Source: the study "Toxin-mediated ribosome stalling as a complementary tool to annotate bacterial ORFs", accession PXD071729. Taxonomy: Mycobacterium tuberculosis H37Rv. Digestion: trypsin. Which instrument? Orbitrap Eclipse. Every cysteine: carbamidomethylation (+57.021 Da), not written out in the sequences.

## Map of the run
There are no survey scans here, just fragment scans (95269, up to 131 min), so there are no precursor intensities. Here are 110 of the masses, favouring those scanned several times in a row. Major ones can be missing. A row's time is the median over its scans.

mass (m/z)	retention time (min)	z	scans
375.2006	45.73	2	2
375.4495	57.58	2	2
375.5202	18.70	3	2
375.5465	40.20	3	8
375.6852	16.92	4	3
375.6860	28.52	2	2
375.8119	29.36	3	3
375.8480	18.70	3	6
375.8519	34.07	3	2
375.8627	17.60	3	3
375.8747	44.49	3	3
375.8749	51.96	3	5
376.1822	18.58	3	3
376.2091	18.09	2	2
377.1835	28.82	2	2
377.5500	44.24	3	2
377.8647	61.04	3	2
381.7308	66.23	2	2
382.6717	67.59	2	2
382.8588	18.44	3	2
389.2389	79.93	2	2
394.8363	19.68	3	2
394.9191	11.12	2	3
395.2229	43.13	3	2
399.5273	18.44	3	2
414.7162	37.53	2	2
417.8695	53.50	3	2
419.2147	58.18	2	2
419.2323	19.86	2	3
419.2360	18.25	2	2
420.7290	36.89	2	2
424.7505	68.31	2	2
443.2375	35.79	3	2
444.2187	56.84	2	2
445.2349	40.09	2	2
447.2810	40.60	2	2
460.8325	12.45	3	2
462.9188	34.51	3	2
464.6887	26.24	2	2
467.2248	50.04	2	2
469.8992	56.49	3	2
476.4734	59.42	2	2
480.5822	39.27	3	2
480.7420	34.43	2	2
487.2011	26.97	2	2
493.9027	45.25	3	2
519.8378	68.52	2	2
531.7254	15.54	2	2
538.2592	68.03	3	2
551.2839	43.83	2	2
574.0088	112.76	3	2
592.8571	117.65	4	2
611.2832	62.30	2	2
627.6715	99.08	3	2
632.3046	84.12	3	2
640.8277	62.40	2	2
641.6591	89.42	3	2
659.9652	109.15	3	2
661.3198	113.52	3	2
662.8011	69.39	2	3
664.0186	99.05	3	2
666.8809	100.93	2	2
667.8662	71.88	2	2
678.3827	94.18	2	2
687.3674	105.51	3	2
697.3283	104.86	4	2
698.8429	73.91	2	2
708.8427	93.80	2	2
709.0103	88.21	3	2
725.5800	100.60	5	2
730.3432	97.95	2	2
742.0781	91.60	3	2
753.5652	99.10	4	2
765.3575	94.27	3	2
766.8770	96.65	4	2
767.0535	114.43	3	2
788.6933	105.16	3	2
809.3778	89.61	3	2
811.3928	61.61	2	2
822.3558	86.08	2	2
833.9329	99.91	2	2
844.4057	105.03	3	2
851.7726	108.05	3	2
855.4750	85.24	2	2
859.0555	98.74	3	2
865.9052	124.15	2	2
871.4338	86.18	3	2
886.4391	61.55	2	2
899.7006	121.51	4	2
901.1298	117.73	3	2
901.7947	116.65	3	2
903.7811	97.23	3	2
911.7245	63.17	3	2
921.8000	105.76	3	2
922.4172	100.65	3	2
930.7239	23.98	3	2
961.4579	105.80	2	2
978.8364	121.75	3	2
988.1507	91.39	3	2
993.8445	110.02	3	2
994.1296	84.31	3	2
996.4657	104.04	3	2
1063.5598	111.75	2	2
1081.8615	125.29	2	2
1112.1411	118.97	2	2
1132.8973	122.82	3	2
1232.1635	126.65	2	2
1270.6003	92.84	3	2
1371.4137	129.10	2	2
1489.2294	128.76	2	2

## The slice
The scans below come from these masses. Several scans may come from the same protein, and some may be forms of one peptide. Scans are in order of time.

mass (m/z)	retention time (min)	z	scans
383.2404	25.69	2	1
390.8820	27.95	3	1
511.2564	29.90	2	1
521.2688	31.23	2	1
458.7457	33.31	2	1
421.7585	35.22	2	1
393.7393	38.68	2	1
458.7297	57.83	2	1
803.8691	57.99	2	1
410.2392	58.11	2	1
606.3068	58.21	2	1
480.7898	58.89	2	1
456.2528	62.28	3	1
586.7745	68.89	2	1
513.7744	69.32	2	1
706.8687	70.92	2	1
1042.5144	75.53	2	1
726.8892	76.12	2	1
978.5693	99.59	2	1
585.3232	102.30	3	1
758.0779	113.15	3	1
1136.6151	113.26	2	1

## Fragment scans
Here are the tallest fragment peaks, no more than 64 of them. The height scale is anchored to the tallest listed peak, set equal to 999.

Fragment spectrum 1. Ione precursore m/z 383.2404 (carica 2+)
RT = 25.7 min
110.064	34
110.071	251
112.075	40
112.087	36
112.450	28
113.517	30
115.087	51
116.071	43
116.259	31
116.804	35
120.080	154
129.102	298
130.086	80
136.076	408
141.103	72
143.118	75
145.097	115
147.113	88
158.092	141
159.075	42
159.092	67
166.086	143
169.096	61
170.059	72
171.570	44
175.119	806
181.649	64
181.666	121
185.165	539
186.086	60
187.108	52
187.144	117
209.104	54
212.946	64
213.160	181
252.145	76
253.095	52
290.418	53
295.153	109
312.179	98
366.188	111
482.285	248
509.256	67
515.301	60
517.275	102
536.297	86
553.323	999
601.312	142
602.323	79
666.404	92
Annotated peaks: 553.323 -> y5, 175.119 -> y1, 185.165 -> a2, 110.071 -> imm. H, 482.285 -> y4, 213.160 -> b2, 158.092 -> y1-NH3, 366.188 -> y3-NH3, 295.153 -> y2-NH3, 312.179 -> y2, 666.404 -> y6, 536.297 -> y5-NH3, 209.104 -> int. AH, 112.087 -> imm. R-NH3
Assignment: VIAVAHR
Conf.: firm, 99%
Alternative assignments: nothing close

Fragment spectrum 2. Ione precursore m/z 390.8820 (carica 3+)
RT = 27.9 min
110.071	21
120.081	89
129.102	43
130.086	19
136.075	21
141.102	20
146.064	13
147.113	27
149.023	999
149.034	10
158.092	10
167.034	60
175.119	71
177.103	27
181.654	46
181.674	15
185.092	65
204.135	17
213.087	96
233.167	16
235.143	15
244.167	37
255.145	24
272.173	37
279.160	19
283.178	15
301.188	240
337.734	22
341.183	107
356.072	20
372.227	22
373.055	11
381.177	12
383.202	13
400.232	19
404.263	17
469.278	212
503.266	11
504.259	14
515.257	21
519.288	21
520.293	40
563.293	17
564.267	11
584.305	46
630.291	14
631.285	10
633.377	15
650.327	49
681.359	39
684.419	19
Annotated peaks: 175.119 -> y1, 272.173 -> y2, 255.145 -> y2-NH3, 515.257 -> y4, 400.232 -> y3, 630.291 -> y5, 383.202 -> y3-NH3, 158.092 -> y1-NH3
Assignment: KVLAGADDQPR picked at isotope +1
Conf.: good, 85%
Alternative assignments: nothing close

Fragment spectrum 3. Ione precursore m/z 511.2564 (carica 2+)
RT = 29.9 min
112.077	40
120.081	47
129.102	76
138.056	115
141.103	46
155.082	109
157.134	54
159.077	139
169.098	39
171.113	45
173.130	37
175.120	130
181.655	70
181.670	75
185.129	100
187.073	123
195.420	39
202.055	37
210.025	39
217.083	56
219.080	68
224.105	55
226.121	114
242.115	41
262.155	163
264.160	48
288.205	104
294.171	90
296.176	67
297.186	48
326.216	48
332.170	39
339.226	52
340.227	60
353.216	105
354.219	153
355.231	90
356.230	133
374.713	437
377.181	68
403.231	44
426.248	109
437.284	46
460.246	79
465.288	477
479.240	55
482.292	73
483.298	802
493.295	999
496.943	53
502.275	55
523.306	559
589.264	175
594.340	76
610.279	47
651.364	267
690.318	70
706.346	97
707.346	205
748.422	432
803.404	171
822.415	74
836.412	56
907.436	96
Annotated peaks: 523.306 -> y5, 374.713 -> y8 2+, 748.422 -> y8, 651.364 -> y7, 262.155 -> y5 2+, 159.077 -> a2, 175.120 -> y1, 187.073 -> b2, 226.121 -> int. PGA, 426.248 -> y4, 594.340 -> y6, 224.105 -> int. SPG-H2O, 242.115 -> int. SPG
Assignment: DASPGAPPGPR
Conf.: firm, 99%
Alternative assignments: nothing close

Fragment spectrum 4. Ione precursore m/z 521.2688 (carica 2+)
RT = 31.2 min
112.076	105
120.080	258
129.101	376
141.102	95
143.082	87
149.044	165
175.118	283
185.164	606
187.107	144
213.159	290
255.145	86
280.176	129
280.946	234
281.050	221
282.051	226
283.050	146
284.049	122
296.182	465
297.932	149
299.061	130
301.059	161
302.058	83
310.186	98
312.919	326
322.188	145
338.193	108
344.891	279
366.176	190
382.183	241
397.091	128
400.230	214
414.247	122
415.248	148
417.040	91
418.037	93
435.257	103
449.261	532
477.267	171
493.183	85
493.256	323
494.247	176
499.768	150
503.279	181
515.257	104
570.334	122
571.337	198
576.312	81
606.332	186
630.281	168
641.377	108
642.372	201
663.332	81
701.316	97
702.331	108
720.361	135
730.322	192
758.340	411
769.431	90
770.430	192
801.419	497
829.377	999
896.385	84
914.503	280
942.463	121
Annotated peaks: 829.377 -> y8, 185.164 -> a2, 758.340 -> y7, 213.159 -> b2, 175.118 -> y1, 400.230 -> y3, 630.281 -> y5, 942.463 -> y9, 515.257 -> y4, 701.316 -> y6, 255.145 -> y2-NH3
Assignment: VLAGADDQPR
Conf.: firm, 99%
Alternative assignments: nothing close

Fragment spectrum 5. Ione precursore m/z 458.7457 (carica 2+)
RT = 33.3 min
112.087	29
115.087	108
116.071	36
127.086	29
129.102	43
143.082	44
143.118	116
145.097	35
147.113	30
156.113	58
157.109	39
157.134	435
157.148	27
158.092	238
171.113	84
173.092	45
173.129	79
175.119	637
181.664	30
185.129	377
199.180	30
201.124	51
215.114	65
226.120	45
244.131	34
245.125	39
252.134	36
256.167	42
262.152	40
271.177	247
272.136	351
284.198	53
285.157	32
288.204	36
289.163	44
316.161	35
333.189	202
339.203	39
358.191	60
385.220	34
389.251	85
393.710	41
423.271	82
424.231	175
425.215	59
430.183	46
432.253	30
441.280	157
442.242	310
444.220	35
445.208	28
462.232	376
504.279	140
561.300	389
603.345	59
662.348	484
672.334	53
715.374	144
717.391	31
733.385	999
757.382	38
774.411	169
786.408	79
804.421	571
Annotated peaks: 175.119 -> y1, 271.177 -> y2-NH3, 158.092 -> y1-NH3, 774.411 -> y7, 504.279 -> y4, 115.087 -> a2, 389.251 -> y3, 603.345 -> y5, 143.082 -> b2, 157.109 -> y1-H2O, 757.382 -> y7-NH3, 288.204 -> y2, 244.131 -> y4-NH3 2+, 717.391 -> y6, 112.087 -> imm. R-NH3
Assignment: AAGNVDTLR
Conf.: firm, 99%
Alternative assignments: nothing close
Apparently also in the isolation window: LAATVEASR (2+), giving 185.129 -> b2, 256.167 -> b3, 262.152 -> y2, 333.189 -> y3, 462.232 -> y4, 561.300 -> y5, 662.348 -> y6, 733.385 -> y7, 804.421 -> y8

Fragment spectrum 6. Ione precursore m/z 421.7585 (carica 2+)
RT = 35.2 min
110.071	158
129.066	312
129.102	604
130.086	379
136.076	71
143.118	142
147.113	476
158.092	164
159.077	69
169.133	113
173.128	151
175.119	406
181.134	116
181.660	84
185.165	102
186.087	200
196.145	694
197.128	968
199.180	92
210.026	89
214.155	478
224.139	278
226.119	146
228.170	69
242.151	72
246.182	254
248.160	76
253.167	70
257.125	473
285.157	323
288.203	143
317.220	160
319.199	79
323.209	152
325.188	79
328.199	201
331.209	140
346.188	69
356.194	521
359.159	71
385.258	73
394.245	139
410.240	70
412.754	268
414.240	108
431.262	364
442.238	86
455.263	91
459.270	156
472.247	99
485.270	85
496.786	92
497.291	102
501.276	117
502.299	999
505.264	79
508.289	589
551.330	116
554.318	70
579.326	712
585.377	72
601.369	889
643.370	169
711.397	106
Annotated peaks: 502.299 -> y5, 601.369 -> y6, 579.326 -> b6-H2O, 129.102 -> y1-H2O, 508.289 -> b5-H2O, 356.194 -> int. VANA, 214.155 -> a2, 147.113 -> y1, 257.125 -> int. ANA, 130.086 -> y1-NH3, 431.262 -> y4, 285.157 -> int. VAN, 224.139 -> b2-H2O, 412.754 -> p-H2O 2+, 246.182 -> y2, 186.087 -> int. AN, 158.092 -> int. AN-CO, 317.220 -> y3, 323.209 -> b3-H2O, 394.245 -> b4-H2O, 414.240 -> y4-NH3, 485.270 -> y5-NH3, 242.151 -> b2, 228.170 -> y2-H2O
Assignment: QIVANAVK
Conf.: firm, 99%
Alternative assignments: nothing close

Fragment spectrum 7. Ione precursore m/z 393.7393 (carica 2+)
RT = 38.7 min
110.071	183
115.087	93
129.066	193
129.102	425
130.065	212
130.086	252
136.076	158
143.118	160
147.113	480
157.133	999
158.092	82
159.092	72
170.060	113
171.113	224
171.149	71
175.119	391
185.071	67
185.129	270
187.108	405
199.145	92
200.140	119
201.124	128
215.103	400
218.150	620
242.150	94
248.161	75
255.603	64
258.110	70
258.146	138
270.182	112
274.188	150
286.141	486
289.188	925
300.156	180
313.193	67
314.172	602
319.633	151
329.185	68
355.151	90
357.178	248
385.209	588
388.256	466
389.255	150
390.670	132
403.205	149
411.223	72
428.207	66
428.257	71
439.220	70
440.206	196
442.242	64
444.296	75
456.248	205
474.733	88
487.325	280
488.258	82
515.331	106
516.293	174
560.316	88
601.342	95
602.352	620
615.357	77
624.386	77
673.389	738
Annotated peaks: 157.133 -> a2, 289.188 -> y3, 673.389 -> y7, 218.150 -> y2, 602.352 -> y6, 314.172 -> int. DVV, 385.209 -> int. ADVV, 286.141 -> int. ADV, 147.113 -> y1, 388.256 -> y4, 129.102 -> y1-H2O, 187.108 -> int. DV-CO, 215.103 -> int. DV, 487.325 -> y5, 185.129 -> b2, 130.086 -> y1-NH3, 300.156 -> b3, 201.124 -> y2-NH3, 200.140 -> y2-H2O, 242.150 -> int. VAA, 199.145 -> int. VV, 171.149 -> int. VV-CO
Assignment: LADVVAAK
Conf.: firm, 99%
Alternative assignments: nothing close
Apparently also in the isolation window: VAVLGGNR (2+), giving 171.113 -> b2, 175.119 -> y1, 270.182 -> b3, 403.205 -> y4, 516.293 -> y5, 615.357 -> y6

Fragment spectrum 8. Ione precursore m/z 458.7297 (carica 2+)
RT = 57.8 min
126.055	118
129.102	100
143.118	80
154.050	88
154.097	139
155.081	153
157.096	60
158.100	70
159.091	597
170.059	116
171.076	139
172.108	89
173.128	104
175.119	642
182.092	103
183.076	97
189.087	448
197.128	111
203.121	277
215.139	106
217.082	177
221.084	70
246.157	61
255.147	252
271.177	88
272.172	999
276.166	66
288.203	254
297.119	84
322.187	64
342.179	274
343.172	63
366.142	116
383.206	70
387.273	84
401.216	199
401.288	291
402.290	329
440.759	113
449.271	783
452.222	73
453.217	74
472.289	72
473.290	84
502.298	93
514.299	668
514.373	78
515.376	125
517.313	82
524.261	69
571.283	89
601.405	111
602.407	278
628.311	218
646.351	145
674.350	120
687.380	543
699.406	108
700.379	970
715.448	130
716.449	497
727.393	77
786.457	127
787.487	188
Annotated peaks: 272.172 -> y2, 700.379 -> y5, 514.299 -> y4, 175.119 -> y1, 159.091 -> imm. W, 189.087 -> a2, 342.179 -> y5-NH3 2+, 255.147 -> y2-NH3, 401.216 -> y3, 217.082 -> b2, 383.206 -> y3-H2O
Assignment: SEWLEPR
Conf.: firm, 99%
Alternative assignments: nothing close
Apparently also in the isolation window: QANSLLLR (2+), giving 288.203 -> y2, 401.288 -> y3, 514.373 -> y4, 601.405 -> y5, 715.448 -> y6

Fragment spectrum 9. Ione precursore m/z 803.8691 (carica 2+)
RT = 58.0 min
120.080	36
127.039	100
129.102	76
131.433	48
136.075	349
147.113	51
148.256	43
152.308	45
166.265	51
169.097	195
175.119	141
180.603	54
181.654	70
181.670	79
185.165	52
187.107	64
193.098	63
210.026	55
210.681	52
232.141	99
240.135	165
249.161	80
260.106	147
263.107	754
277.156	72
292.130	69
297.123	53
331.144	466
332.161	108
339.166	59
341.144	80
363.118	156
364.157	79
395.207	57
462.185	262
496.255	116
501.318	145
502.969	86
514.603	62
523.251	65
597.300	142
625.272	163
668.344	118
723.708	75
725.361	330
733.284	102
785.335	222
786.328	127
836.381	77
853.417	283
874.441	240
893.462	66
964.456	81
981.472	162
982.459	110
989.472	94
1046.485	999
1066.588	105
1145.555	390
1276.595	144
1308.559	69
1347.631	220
Annotated peaks: 1046.485 -> y11, 331.144 -> b3, 1145.555 -> y12, 462.185 -> b4, 874.441 -> y9, 1347.631 -> y14, 363.118 -> int. CAM, 260.106 -> b2, 501.318 -> y5, 1276.595 -> y13, 175.119 -> y1, 989.472 -> y10
Assignment: VCAMVGDGSNDAAAIR
Conf.: firm, 99%
Alternative assignments: nothing close

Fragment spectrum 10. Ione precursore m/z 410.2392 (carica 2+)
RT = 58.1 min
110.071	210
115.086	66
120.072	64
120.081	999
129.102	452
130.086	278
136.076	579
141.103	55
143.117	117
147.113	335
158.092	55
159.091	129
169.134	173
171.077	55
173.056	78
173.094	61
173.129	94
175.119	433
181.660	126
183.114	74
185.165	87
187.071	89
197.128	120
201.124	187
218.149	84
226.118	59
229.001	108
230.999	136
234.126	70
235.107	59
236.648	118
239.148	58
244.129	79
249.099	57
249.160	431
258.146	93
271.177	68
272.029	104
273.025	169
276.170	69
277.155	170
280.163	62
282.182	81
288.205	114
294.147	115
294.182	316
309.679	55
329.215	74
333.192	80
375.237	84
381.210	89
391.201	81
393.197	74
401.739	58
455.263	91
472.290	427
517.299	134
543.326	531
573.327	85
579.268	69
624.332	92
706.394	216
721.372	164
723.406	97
Annotated peaks: 136.076 -> imm. Y, 543.326 -> y5, 175.119 -> y1, 249.160 -> a2, 472.290 -> y4, 706.394 -> y6, 277.155 -> b2, 236.648 -> y4 2+, 288.205 -> y2, 455.263 -> y4-NH3, 375.237 -> y3, 271.177 -> y2-NH3, 158.092 -> y1-NH3
Assignment: LYAPSLR
Conf.: firm, 99%
Alternative assignments: nothing close

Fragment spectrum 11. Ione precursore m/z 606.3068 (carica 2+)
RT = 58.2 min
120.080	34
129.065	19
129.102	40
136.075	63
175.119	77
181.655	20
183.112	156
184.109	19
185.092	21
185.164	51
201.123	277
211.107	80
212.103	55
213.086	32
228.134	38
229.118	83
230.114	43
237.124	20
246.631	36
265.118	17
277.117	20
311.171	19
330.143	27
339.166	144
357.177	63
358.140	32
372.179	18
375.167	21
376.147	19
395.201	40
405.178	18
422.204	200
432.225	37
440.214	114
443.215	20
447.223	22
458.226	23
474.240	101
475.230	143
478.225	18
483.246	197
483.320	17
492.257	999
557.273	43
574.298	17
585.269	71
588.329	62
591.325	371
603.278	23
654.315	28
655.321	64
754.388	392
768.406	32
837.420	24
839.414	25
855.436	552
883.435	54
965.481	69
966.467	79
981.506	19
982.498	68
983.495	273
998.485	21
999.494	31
Annotated peaks: 492.257 -> y4, 855.436 -> y7, 754.388 -> y6, 591.325 -> y5, 201.123 -> a2, 983.495 -> y8, 483.246 -> y8-H2O 2+, 339.166 -> b3-H2O, 475.230 -> y4-NH3, 440.214 -> b4-H2O, 229.118 -> b2, 211.107 -> b2-H2O, 966.467 -> y8-NH3, 175.119 -> y1, 965.481 -> y8-H2O, 357.177 -> b3, 136.075 -> imm. Y, 212.103 -> int. QT-H2O, 230.114 -> int. QT, 395.201 -> y3, 228.134 -> int. VQ, 837.420 -> y7-H2O, 603.278 -> b5-H2O, 458.226 -> b4, 237.124 -> int. TY-CO, 574.298 -> y5-NH3, 265.118 -> int. TY
Assignment: EVQTYVPGYR
Conf.: firm, 99%
Alternative assignments: nothing close

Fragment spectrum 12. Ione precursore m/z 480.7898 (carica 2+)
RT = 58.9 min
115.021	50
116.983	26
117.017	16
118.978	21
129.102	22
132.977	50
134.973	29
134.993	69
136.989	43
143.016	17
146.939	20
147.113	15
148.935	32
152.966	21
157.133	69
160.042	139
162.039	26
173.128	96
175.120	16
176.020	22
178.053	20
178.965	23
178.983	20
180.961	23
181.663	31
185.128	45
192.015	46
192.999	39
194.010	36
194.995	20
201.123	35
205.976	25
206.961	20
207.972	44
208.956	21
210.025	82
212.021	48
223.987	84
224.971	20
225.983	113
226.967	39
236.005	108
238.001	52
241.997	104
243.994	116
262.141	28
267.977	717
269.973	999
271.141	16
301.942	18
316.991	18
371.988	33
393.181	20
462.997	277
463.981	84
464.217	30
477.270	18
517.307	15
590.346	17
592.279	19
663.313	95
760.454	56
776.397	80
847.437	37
Annotated peaks: 173.128 -> a2, 760.454 -> y8, 201.123 -> b2, 129.102 -> y1-H2O, 477.270 -> y5, 590.346 -> y6, 147.113 -> y1
Assignment: TVAVLSSVGK
Conf.: good, 90%
Alternative assignments: nothing close
Apparently also in the isolation window: LAIAQAMDK (2+), giving 185.128 -> b2, 262.141 -> y2, 393.181 -> y3, 464.217 -> y4, 592.279 -> y5, 663.313 -> y6, 776.397 -> y7, 847.437 -> y8

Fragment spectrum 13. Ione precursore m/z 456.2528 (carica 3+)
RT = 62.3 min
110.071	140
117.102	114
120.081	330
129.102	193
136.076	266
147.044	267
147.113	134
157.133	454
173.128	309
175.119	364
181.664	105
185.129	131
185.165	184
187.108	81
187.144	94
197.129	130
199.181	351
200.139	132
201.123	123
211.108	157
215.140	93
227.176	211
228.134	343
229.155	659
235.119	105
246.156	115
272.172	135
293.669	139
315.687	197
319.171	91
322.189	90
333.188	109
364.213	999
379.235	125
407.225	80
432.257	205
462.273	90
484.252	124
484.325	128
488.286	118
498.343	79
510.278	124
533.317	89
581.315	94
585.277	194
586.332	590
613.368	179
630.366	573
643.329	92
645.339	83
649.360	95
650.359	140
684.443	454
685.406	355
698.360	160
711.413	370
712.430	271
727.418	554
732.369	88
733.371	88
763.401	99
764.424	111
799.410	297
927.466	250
Annotated peaks: 175.119 -> y1, 228.134 -> b2, 799.410 -> y7, 927.466 -> y8, 585.277 -> y5, 698.360 -> y6, 211.108 -> b2-NH3, 110.071 -> imm. H, 200.139 -> a2, 319.171 -> y3
Assignment: VQIVQTLEHSGR
Conf.: firm, 99%
Alternative assignments: nothing close

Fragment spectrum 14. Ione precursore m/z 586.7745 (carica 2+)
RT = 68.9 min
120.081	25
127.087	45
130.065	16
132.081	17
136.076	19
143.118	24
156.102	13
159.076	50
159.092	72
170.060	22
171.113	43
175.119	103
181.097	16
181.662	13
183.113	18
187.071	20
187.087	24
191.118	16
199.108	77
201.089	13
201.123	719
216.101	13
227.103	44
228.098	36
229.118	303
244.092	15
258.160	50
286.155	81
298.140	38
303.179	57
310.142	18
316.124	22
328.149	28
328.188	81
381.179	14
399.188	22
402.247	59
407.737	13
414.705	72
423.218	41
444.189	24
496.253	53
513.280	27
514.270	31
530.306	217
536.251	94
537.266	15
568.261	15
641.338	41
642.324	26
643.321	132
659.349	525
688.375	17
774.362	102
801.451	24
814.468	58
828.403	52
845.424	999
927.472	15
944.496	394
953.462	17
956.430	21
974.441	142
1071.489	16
Annotated peaks: 974.441 -> y8, 643.321 -> y5, 175.119 -> y1, 774.362 -> y6, 536.251 -> y9 2+, 199.108 -> b2, 496.253 -> y4, 171.113 -> a2, 328.149 -> b3, 120.081 -> imm. F, 399.188 -> b4, 956.430 -> y8-H2O, 136.076 -> imm. Y, 310.142 -> b3-H2O, 181.097 -> b2-H2O, 1071.489 -> y9, 381.179 -> b4-H2O
Assignment: TPEAMFSYAR
Conf.: firm, 99%
Alternative assignments: nothing close
Apparently also in the isolation window: DIVWEQVQR (2+), giving 229.118 -> b2, 303.179 -> y2, 328.188 -> b3, 402.247 -> y3, 514.270 -> b4, 530.306 -> y4, 659.349 -> y5, 845.424 -> y6, 944.496 -> y7

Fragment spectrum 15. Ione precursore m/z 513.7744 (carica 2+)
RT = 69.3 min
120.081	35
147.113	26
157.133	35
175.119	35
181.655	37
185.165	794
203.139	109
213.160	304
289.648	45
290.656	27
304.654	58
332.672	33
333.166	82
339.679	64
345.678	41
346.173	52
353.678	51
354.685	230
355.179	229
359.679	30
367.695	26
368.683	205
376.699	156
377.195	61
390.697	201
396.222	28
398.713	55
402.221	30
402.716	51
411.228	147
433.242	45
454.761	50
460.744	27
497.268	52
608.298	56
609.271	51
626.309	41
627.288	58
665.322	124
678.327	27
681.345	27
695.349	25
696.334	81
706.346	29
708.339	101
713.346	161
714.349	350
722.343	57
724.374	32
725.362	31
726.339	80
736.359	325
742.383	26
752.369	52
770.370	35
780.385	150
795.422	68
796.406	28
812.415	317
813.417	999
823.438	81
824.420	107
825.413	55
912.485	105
Annotated peaks: no assignments
Assignment: no peptide assigned

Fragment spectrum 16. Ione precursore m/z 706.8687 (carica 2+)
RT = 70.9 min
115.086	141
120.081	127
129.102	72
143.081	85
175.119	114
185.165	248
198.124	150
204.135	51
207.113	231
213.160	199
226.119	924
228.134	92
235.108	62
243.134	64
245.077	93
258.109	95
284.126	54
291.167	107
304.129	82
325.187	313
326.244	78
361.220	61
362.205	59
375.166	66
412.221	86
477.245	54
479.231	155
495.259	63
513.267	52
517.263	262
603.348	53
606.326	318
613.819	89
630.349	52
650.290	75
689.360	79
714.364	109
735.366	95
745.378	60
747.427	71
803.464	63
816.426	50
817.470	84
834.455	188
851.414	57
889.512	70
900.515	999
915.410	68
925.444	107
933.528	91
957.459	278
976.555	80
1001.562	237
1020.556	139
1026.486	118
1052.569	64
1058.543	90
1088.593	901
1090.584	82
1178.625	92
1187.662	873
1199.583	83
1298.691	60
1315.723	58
Annotated peaks: 207.113 -> a2, 834.455 -> y8, 1020.556 -> y10, 120.081 -> imm. F, 1178.625 -> y12, 933.528 -> y9, 304.129 -> b3-H2O, 129.102 -> y1-H2O, 747.427 -> y7, 375.166 -> b4-H2O, 235.108 -> b2
Assignment: SFSASVSGTELTVK
Conf.: good, 90%
Alternative assignments: nothing close
Apparently also in the isolation window: IVLEPDDIPESGK (2+), giving 204.135 -> y2, 213.160 -> b2, 291.167 -> y3, 326.244 -> b3, 517.263 -> y5, 630.349 -> y6, 745.378 -> y7, 957.459 -> y9, 1199.583 -> y11

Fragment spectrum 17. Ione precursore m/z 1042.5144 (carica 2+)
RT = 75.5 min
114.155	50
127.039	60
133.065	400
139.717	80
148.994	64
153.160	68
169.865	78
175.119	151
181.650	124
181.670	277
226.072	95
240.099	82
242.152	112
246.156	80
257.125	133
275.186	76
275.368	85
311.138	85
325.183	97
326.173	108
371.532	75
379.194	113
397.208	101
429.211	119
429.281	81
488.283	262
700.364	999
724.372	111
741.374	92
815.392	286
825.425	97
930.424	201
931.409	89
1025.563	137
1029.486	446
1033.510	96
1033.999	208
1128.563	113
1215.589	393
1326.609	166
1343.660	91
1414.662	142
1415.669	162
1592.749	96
Annotated peaks: 700.364 -> y6, 1029.486 -> y9, 1215.589 -> y11, 815.392 -> y7, 488.283 -> y4, 1033.999 -> p-NH3 2+, 930.424 -> y8, 1326.609 -> y12-NH3, 1415.669 -> y13 13C, 175.119 -> y1, 1414.662 -> y13, 257.125 -> int. QQ, 429.211 -> int. TAQQ, 1128.563 -> y10, 242.152 -> b2, 724.372 -> b7-NH3, 326.173 -> b3-NH3, 397.208 -> b4-NH3, 325.183 -> b3-H2O, 1033.510 -> p-H2O 2+, 1343.660 -> y12, 246.156 -> y2
Assignment: QLTAQQAQSVVDDPDEIAR
Conf.: firm, 99%
Alternative assignments: nothing close

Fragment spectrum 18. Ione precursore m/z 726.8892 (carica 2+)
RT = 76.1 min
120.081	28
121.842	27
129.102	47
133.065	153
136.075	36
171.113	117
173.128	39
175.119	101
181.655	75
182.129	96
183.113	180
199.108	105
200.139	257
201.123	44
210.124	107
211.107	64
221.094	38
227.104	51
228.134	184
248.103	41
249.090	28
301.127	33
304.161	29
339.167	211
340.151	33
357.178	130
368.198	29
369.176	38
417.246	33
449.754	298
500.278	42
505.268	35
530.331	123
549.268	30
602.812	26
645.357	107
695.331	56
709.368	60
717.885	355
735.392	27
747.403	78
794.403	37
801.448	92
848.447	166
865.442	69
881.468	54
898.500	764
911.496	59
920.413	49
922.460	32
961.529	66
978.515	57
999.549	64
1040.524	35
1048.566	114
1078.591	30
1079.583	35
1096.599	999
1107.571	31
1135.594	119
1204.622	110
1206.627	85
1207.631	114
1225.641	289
Annotated peaks: 1096.599 -> y10, 898.500 -> y8, 717.885 -> p-H2O 2+, 449.754 -> y8 2+, 1225.641 -> y11, 200.139 -> a2, 339.167 -> b3-H2O, 228.134 -> b2, 357.178 -> b3, 530.331 -> y4, 171.113 -> int. PT-CO, 1207.631 -> y11-H2O, 210.124 -> b2-H2O, 645.357 -> y5, 199.108 -> int. PT, 175.119 -> y1, 801.448 -> y7, 211.107 -> b2-NH3, 999.549 -> y9, 881.468 -> y8-NH3, 227.104 -> int. EP, 500.278 -> y9 2+, 369.176 -> int. PGVD, 1079.583 -> y10-NH3, 417.246 -> y3, 340.151 -> b3-NH3, 1078.591 -> y10-H2O, 304.161 -> y2
Assignment: QVEPTPGVDLIER
Conf.: firm, 99%
Alternative assignments: nothing close

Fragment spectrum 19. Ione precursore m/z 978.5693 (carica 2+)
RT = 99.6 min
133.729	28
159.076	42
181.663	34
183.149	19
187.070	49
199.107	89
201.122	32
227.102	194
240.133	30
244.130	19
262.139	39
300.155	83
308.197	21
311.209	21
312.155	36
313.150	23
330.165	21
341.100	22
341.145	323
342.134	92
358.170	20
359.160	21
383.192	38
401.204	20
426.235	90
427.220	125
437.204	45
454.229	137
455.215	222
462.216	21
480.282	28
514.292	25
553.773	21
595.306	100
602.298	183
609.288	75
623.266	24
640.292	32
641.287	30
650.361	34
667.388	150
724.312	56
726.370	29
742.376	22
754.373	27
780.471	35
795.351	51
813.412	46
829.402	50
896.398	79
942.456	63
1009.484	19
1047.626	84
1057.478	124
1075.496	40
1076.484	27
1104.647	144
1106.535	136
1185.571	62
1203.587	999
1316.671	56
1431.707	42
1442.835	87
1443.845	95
Annotated peaks: 667.388 -> y6, 1104.647 -> y11, 1443.845 -> y15 13C, 1442.835 -> y15, 1047.626 -> y10, 300.155 -> b3, 780.471 -> y7, 650.361 -> y6-NH3, 514.292 -> b5
Assignment: AIDLTPAAVGPAVIPPANLR
Conf.: good, 85%
Alternative assignments: nothing close
Apparently also in the isolation window: DAIPENLPPLTADFAEDK (2+), giving 187.070 -> b2, 262.139 -> y2, 462.216 -> y4, 609.288 -> y5, 640.292 -> b6, 724.312 -> y6, 795.351 -> y7, 896.398 -> y8, 1009.484 -> y9, 1106.535 -> y10, 1203.587 -> y11, 1316.671 -> y12

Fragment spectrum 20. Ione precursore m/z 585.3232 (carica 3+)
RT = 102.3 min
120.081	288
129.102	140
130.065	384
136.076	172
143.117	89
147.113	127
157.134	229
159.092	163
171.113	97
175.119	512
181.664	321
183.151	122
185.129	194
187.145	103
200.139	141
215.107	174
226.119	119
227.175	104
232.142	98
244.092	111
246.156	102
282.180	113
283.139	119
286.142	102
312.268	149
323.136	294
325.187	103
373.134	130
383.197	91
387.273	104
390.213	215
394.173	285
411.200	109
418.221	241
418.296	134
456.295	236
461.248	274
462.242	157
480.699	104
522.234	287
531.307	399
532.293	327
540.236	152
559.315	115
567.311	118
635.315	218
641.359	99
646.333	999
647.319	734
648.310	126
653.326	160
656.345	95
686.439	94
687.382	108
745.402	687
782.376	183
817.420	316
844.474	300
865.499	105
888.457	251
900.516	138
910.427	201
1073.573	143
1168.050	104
Annotated peaks: no assignments
Assignment: no confident match
Some peaks fit a peptide that may have been co-isolated: EPNAQIEQVVDLWGR (3+), giving 175.119 -> y1, 232.142 -> y2, 418.221 -> y3, 531.307 -> y4, 646.333 -> y5, 653.326 -> b6, 745.402 -> y6, 910.427 -> b8

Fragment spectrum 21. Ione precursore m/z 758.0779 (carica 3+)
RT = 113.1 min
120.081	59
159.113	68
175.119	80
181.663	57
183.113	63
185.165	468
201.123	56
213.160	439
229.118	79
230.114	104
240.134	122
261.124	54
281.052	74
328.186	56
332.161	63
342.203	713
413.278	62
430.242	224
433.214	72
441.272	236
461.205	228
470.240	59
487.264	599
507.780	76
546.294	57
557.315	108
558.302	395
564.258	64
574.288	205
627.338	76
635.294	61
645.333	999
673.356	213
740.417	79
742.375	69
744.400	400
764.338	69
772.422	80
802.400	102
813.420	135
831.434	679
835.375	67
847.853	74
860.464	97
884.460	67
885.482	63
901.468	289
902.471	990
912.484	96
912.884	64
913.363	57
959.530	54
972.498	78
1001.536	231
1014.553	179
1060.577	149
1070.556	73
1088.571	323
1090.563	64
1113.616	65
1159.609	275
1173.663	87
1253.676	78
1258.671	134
Annotated peaks: 645.333 -> y7, 902.471 -> y10, 342.203 -> b3, 831.434 -> y9, 487.264 -> y5, 185.165 -> a2, 213.160 -> b2, 744.400 -> y8, 558.302 -> y6, 1088.571 -> y12, 901.468 -> b8, 1159.609 -> y13, 441.272 -> b4, 1001.536 -> y11, 461.205 -> int. PYAE, 430.242 -> y4, 673.356 -> int. PYAEIV, 574.288 -> int. PYAEI, 1014.553 -> b9, 813.420 -> y9-H2O, 1258.671 -> y14, 772.422 -> b7, 175.119 -> y1, 229.118 -> int. VE, 1253.676 -> b12-H2O, 1070.556 -> y12-H2O, 884.460 -> y10-H2O, 1113.616 -> b10, 332.161 -> int. PYA, 413.278 -> a4, 470.240 -> y5-NH3, 201.123 -> int. VE-CO, 328.186 -> int. VEV, 261.124 -> int. PY
Assignment: IVEVPYAEIVASVASVSAGPGTR
Conf.: firm, 99%
Alternative assignments: nothing close

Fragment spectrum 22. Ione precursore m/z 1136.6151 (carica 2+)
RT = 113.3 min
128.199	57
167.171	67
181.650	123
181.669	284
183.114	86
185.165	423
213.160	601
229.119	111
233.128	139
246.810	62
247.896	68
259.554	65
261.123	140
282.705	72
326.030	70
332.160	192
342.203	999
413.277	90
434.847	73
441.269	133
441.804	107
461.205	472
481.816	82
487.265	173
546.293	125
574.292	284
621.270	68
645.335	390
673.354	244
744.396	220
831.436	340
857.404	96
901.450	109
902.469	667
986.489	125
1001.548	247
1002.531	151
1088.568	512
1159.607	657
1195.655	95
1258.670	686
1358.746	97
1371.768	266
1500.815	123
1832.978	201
The same neutral mass as scan 21, at another charge and at about the same time. The peaks in common include that scan's y7, y8, y9, y10, y11, y12, y13 and y14.
Annotated peaks: 342.203 -> b3, 1258.670 -> y14, 902.469 -> y10, 1159.607 -> y13, 213.160 -> b2, 1088.568 -> y12, 461.205 -> int. PYAE, 185.165 -> a2, 645.335 -> y7, 831.436 -> y9, 574.292 -> int. PYAEI, 1371.768 -> y15, 1001.548 -> y11, 673.354 -> int. PYAEIV, 744.396 -> y8, 332.160 -> int. PYA, 487.265 -> y5, 261.123 -> int. PY, 233.128 -> int. PY-CO, 441.269 -> b4, 1500.815 -> y16, 229.119 -> int. VE, 901.450 -> b8, 413.277 -> a4
Assignment: IVEVPYAEIVASVASVSAGPGTR
Conf.: firm, 98%
Alternative assignments: nothing close

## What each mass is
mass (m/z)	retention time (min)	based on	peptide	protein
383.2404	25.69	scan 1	VIAVAHR	ctpH
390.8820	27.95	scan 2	KVLAGADDQPR picked at isotope +1	ctpH
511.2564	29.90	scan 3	DASPGAPPGPR	ctpH
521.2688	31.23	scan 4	VLAGADDQPR	ctpH
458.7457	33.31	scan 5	AAGNVDTLR	ribF
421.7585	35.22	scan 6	QIVANAVK	Rv2005c
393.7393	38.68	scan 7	LADVVAAK	purE
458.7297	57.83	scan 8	SEWLEPR	hsaG
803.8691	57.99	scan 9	VCAMVGDGSNDAAAIR	ctpH
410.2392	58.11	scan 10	LYAPSLR	Membrane protein (A0A0E8NXL6)
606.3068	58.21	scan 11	EVQTYVPGYR	hsaG
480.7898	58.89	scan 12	TVAVLSSVGK	ctpH
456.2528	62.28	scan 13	VQIVQTLEHSGR	ctpH
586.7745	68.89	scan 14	TPEAMFSYAR	purE
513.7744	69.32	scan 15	unknown	-
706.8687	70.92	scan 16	SFSASVSGTELTVK	ctpH
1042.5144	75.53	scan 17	QLTAQQAQSVVDDPDEIAR	ctpH
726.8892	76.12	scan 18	QVEPTPGVDLIER	ctpH
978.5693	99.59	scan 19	AIDLTPAAVGPAVIPPANLR	hsaG
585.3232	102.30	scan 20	unknown	-
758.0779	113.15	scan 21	IVEVPYAEIVASVASVSAGPGTR	hsaG
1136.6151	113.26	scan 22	IVEVPYAEIVASVASVSAGPGTR	hsaG

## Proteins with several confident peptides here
- Scans 1, 2, 3, 4, 9, 12, 13, 16, 17 and 18: 10 peptides of Probable cation-transporting ATPase I (ctpH, P96271). These scans cover residues 508-517, 755-765, 817-829, 1047-1060, 1091-1116, 1212-1239 and 1489-1499 of its 1539 residues.
- Scans 7 and 14: 2 peptides of N5-carboxyaminoimidazole ribonucleotide mutase (purE, P9WHM1). These scans cover residues 47-56 and 153-160 of its 174 residues.
- Scans 8, 11, 19, 21 and 22: 4 peptides of Propanal dehydrogenase (CoA-propanoylating) (hsaG, P9WQH3). These scans cover residues 26-32, 95-114, 142-164 and 229-238 of its 303 residues.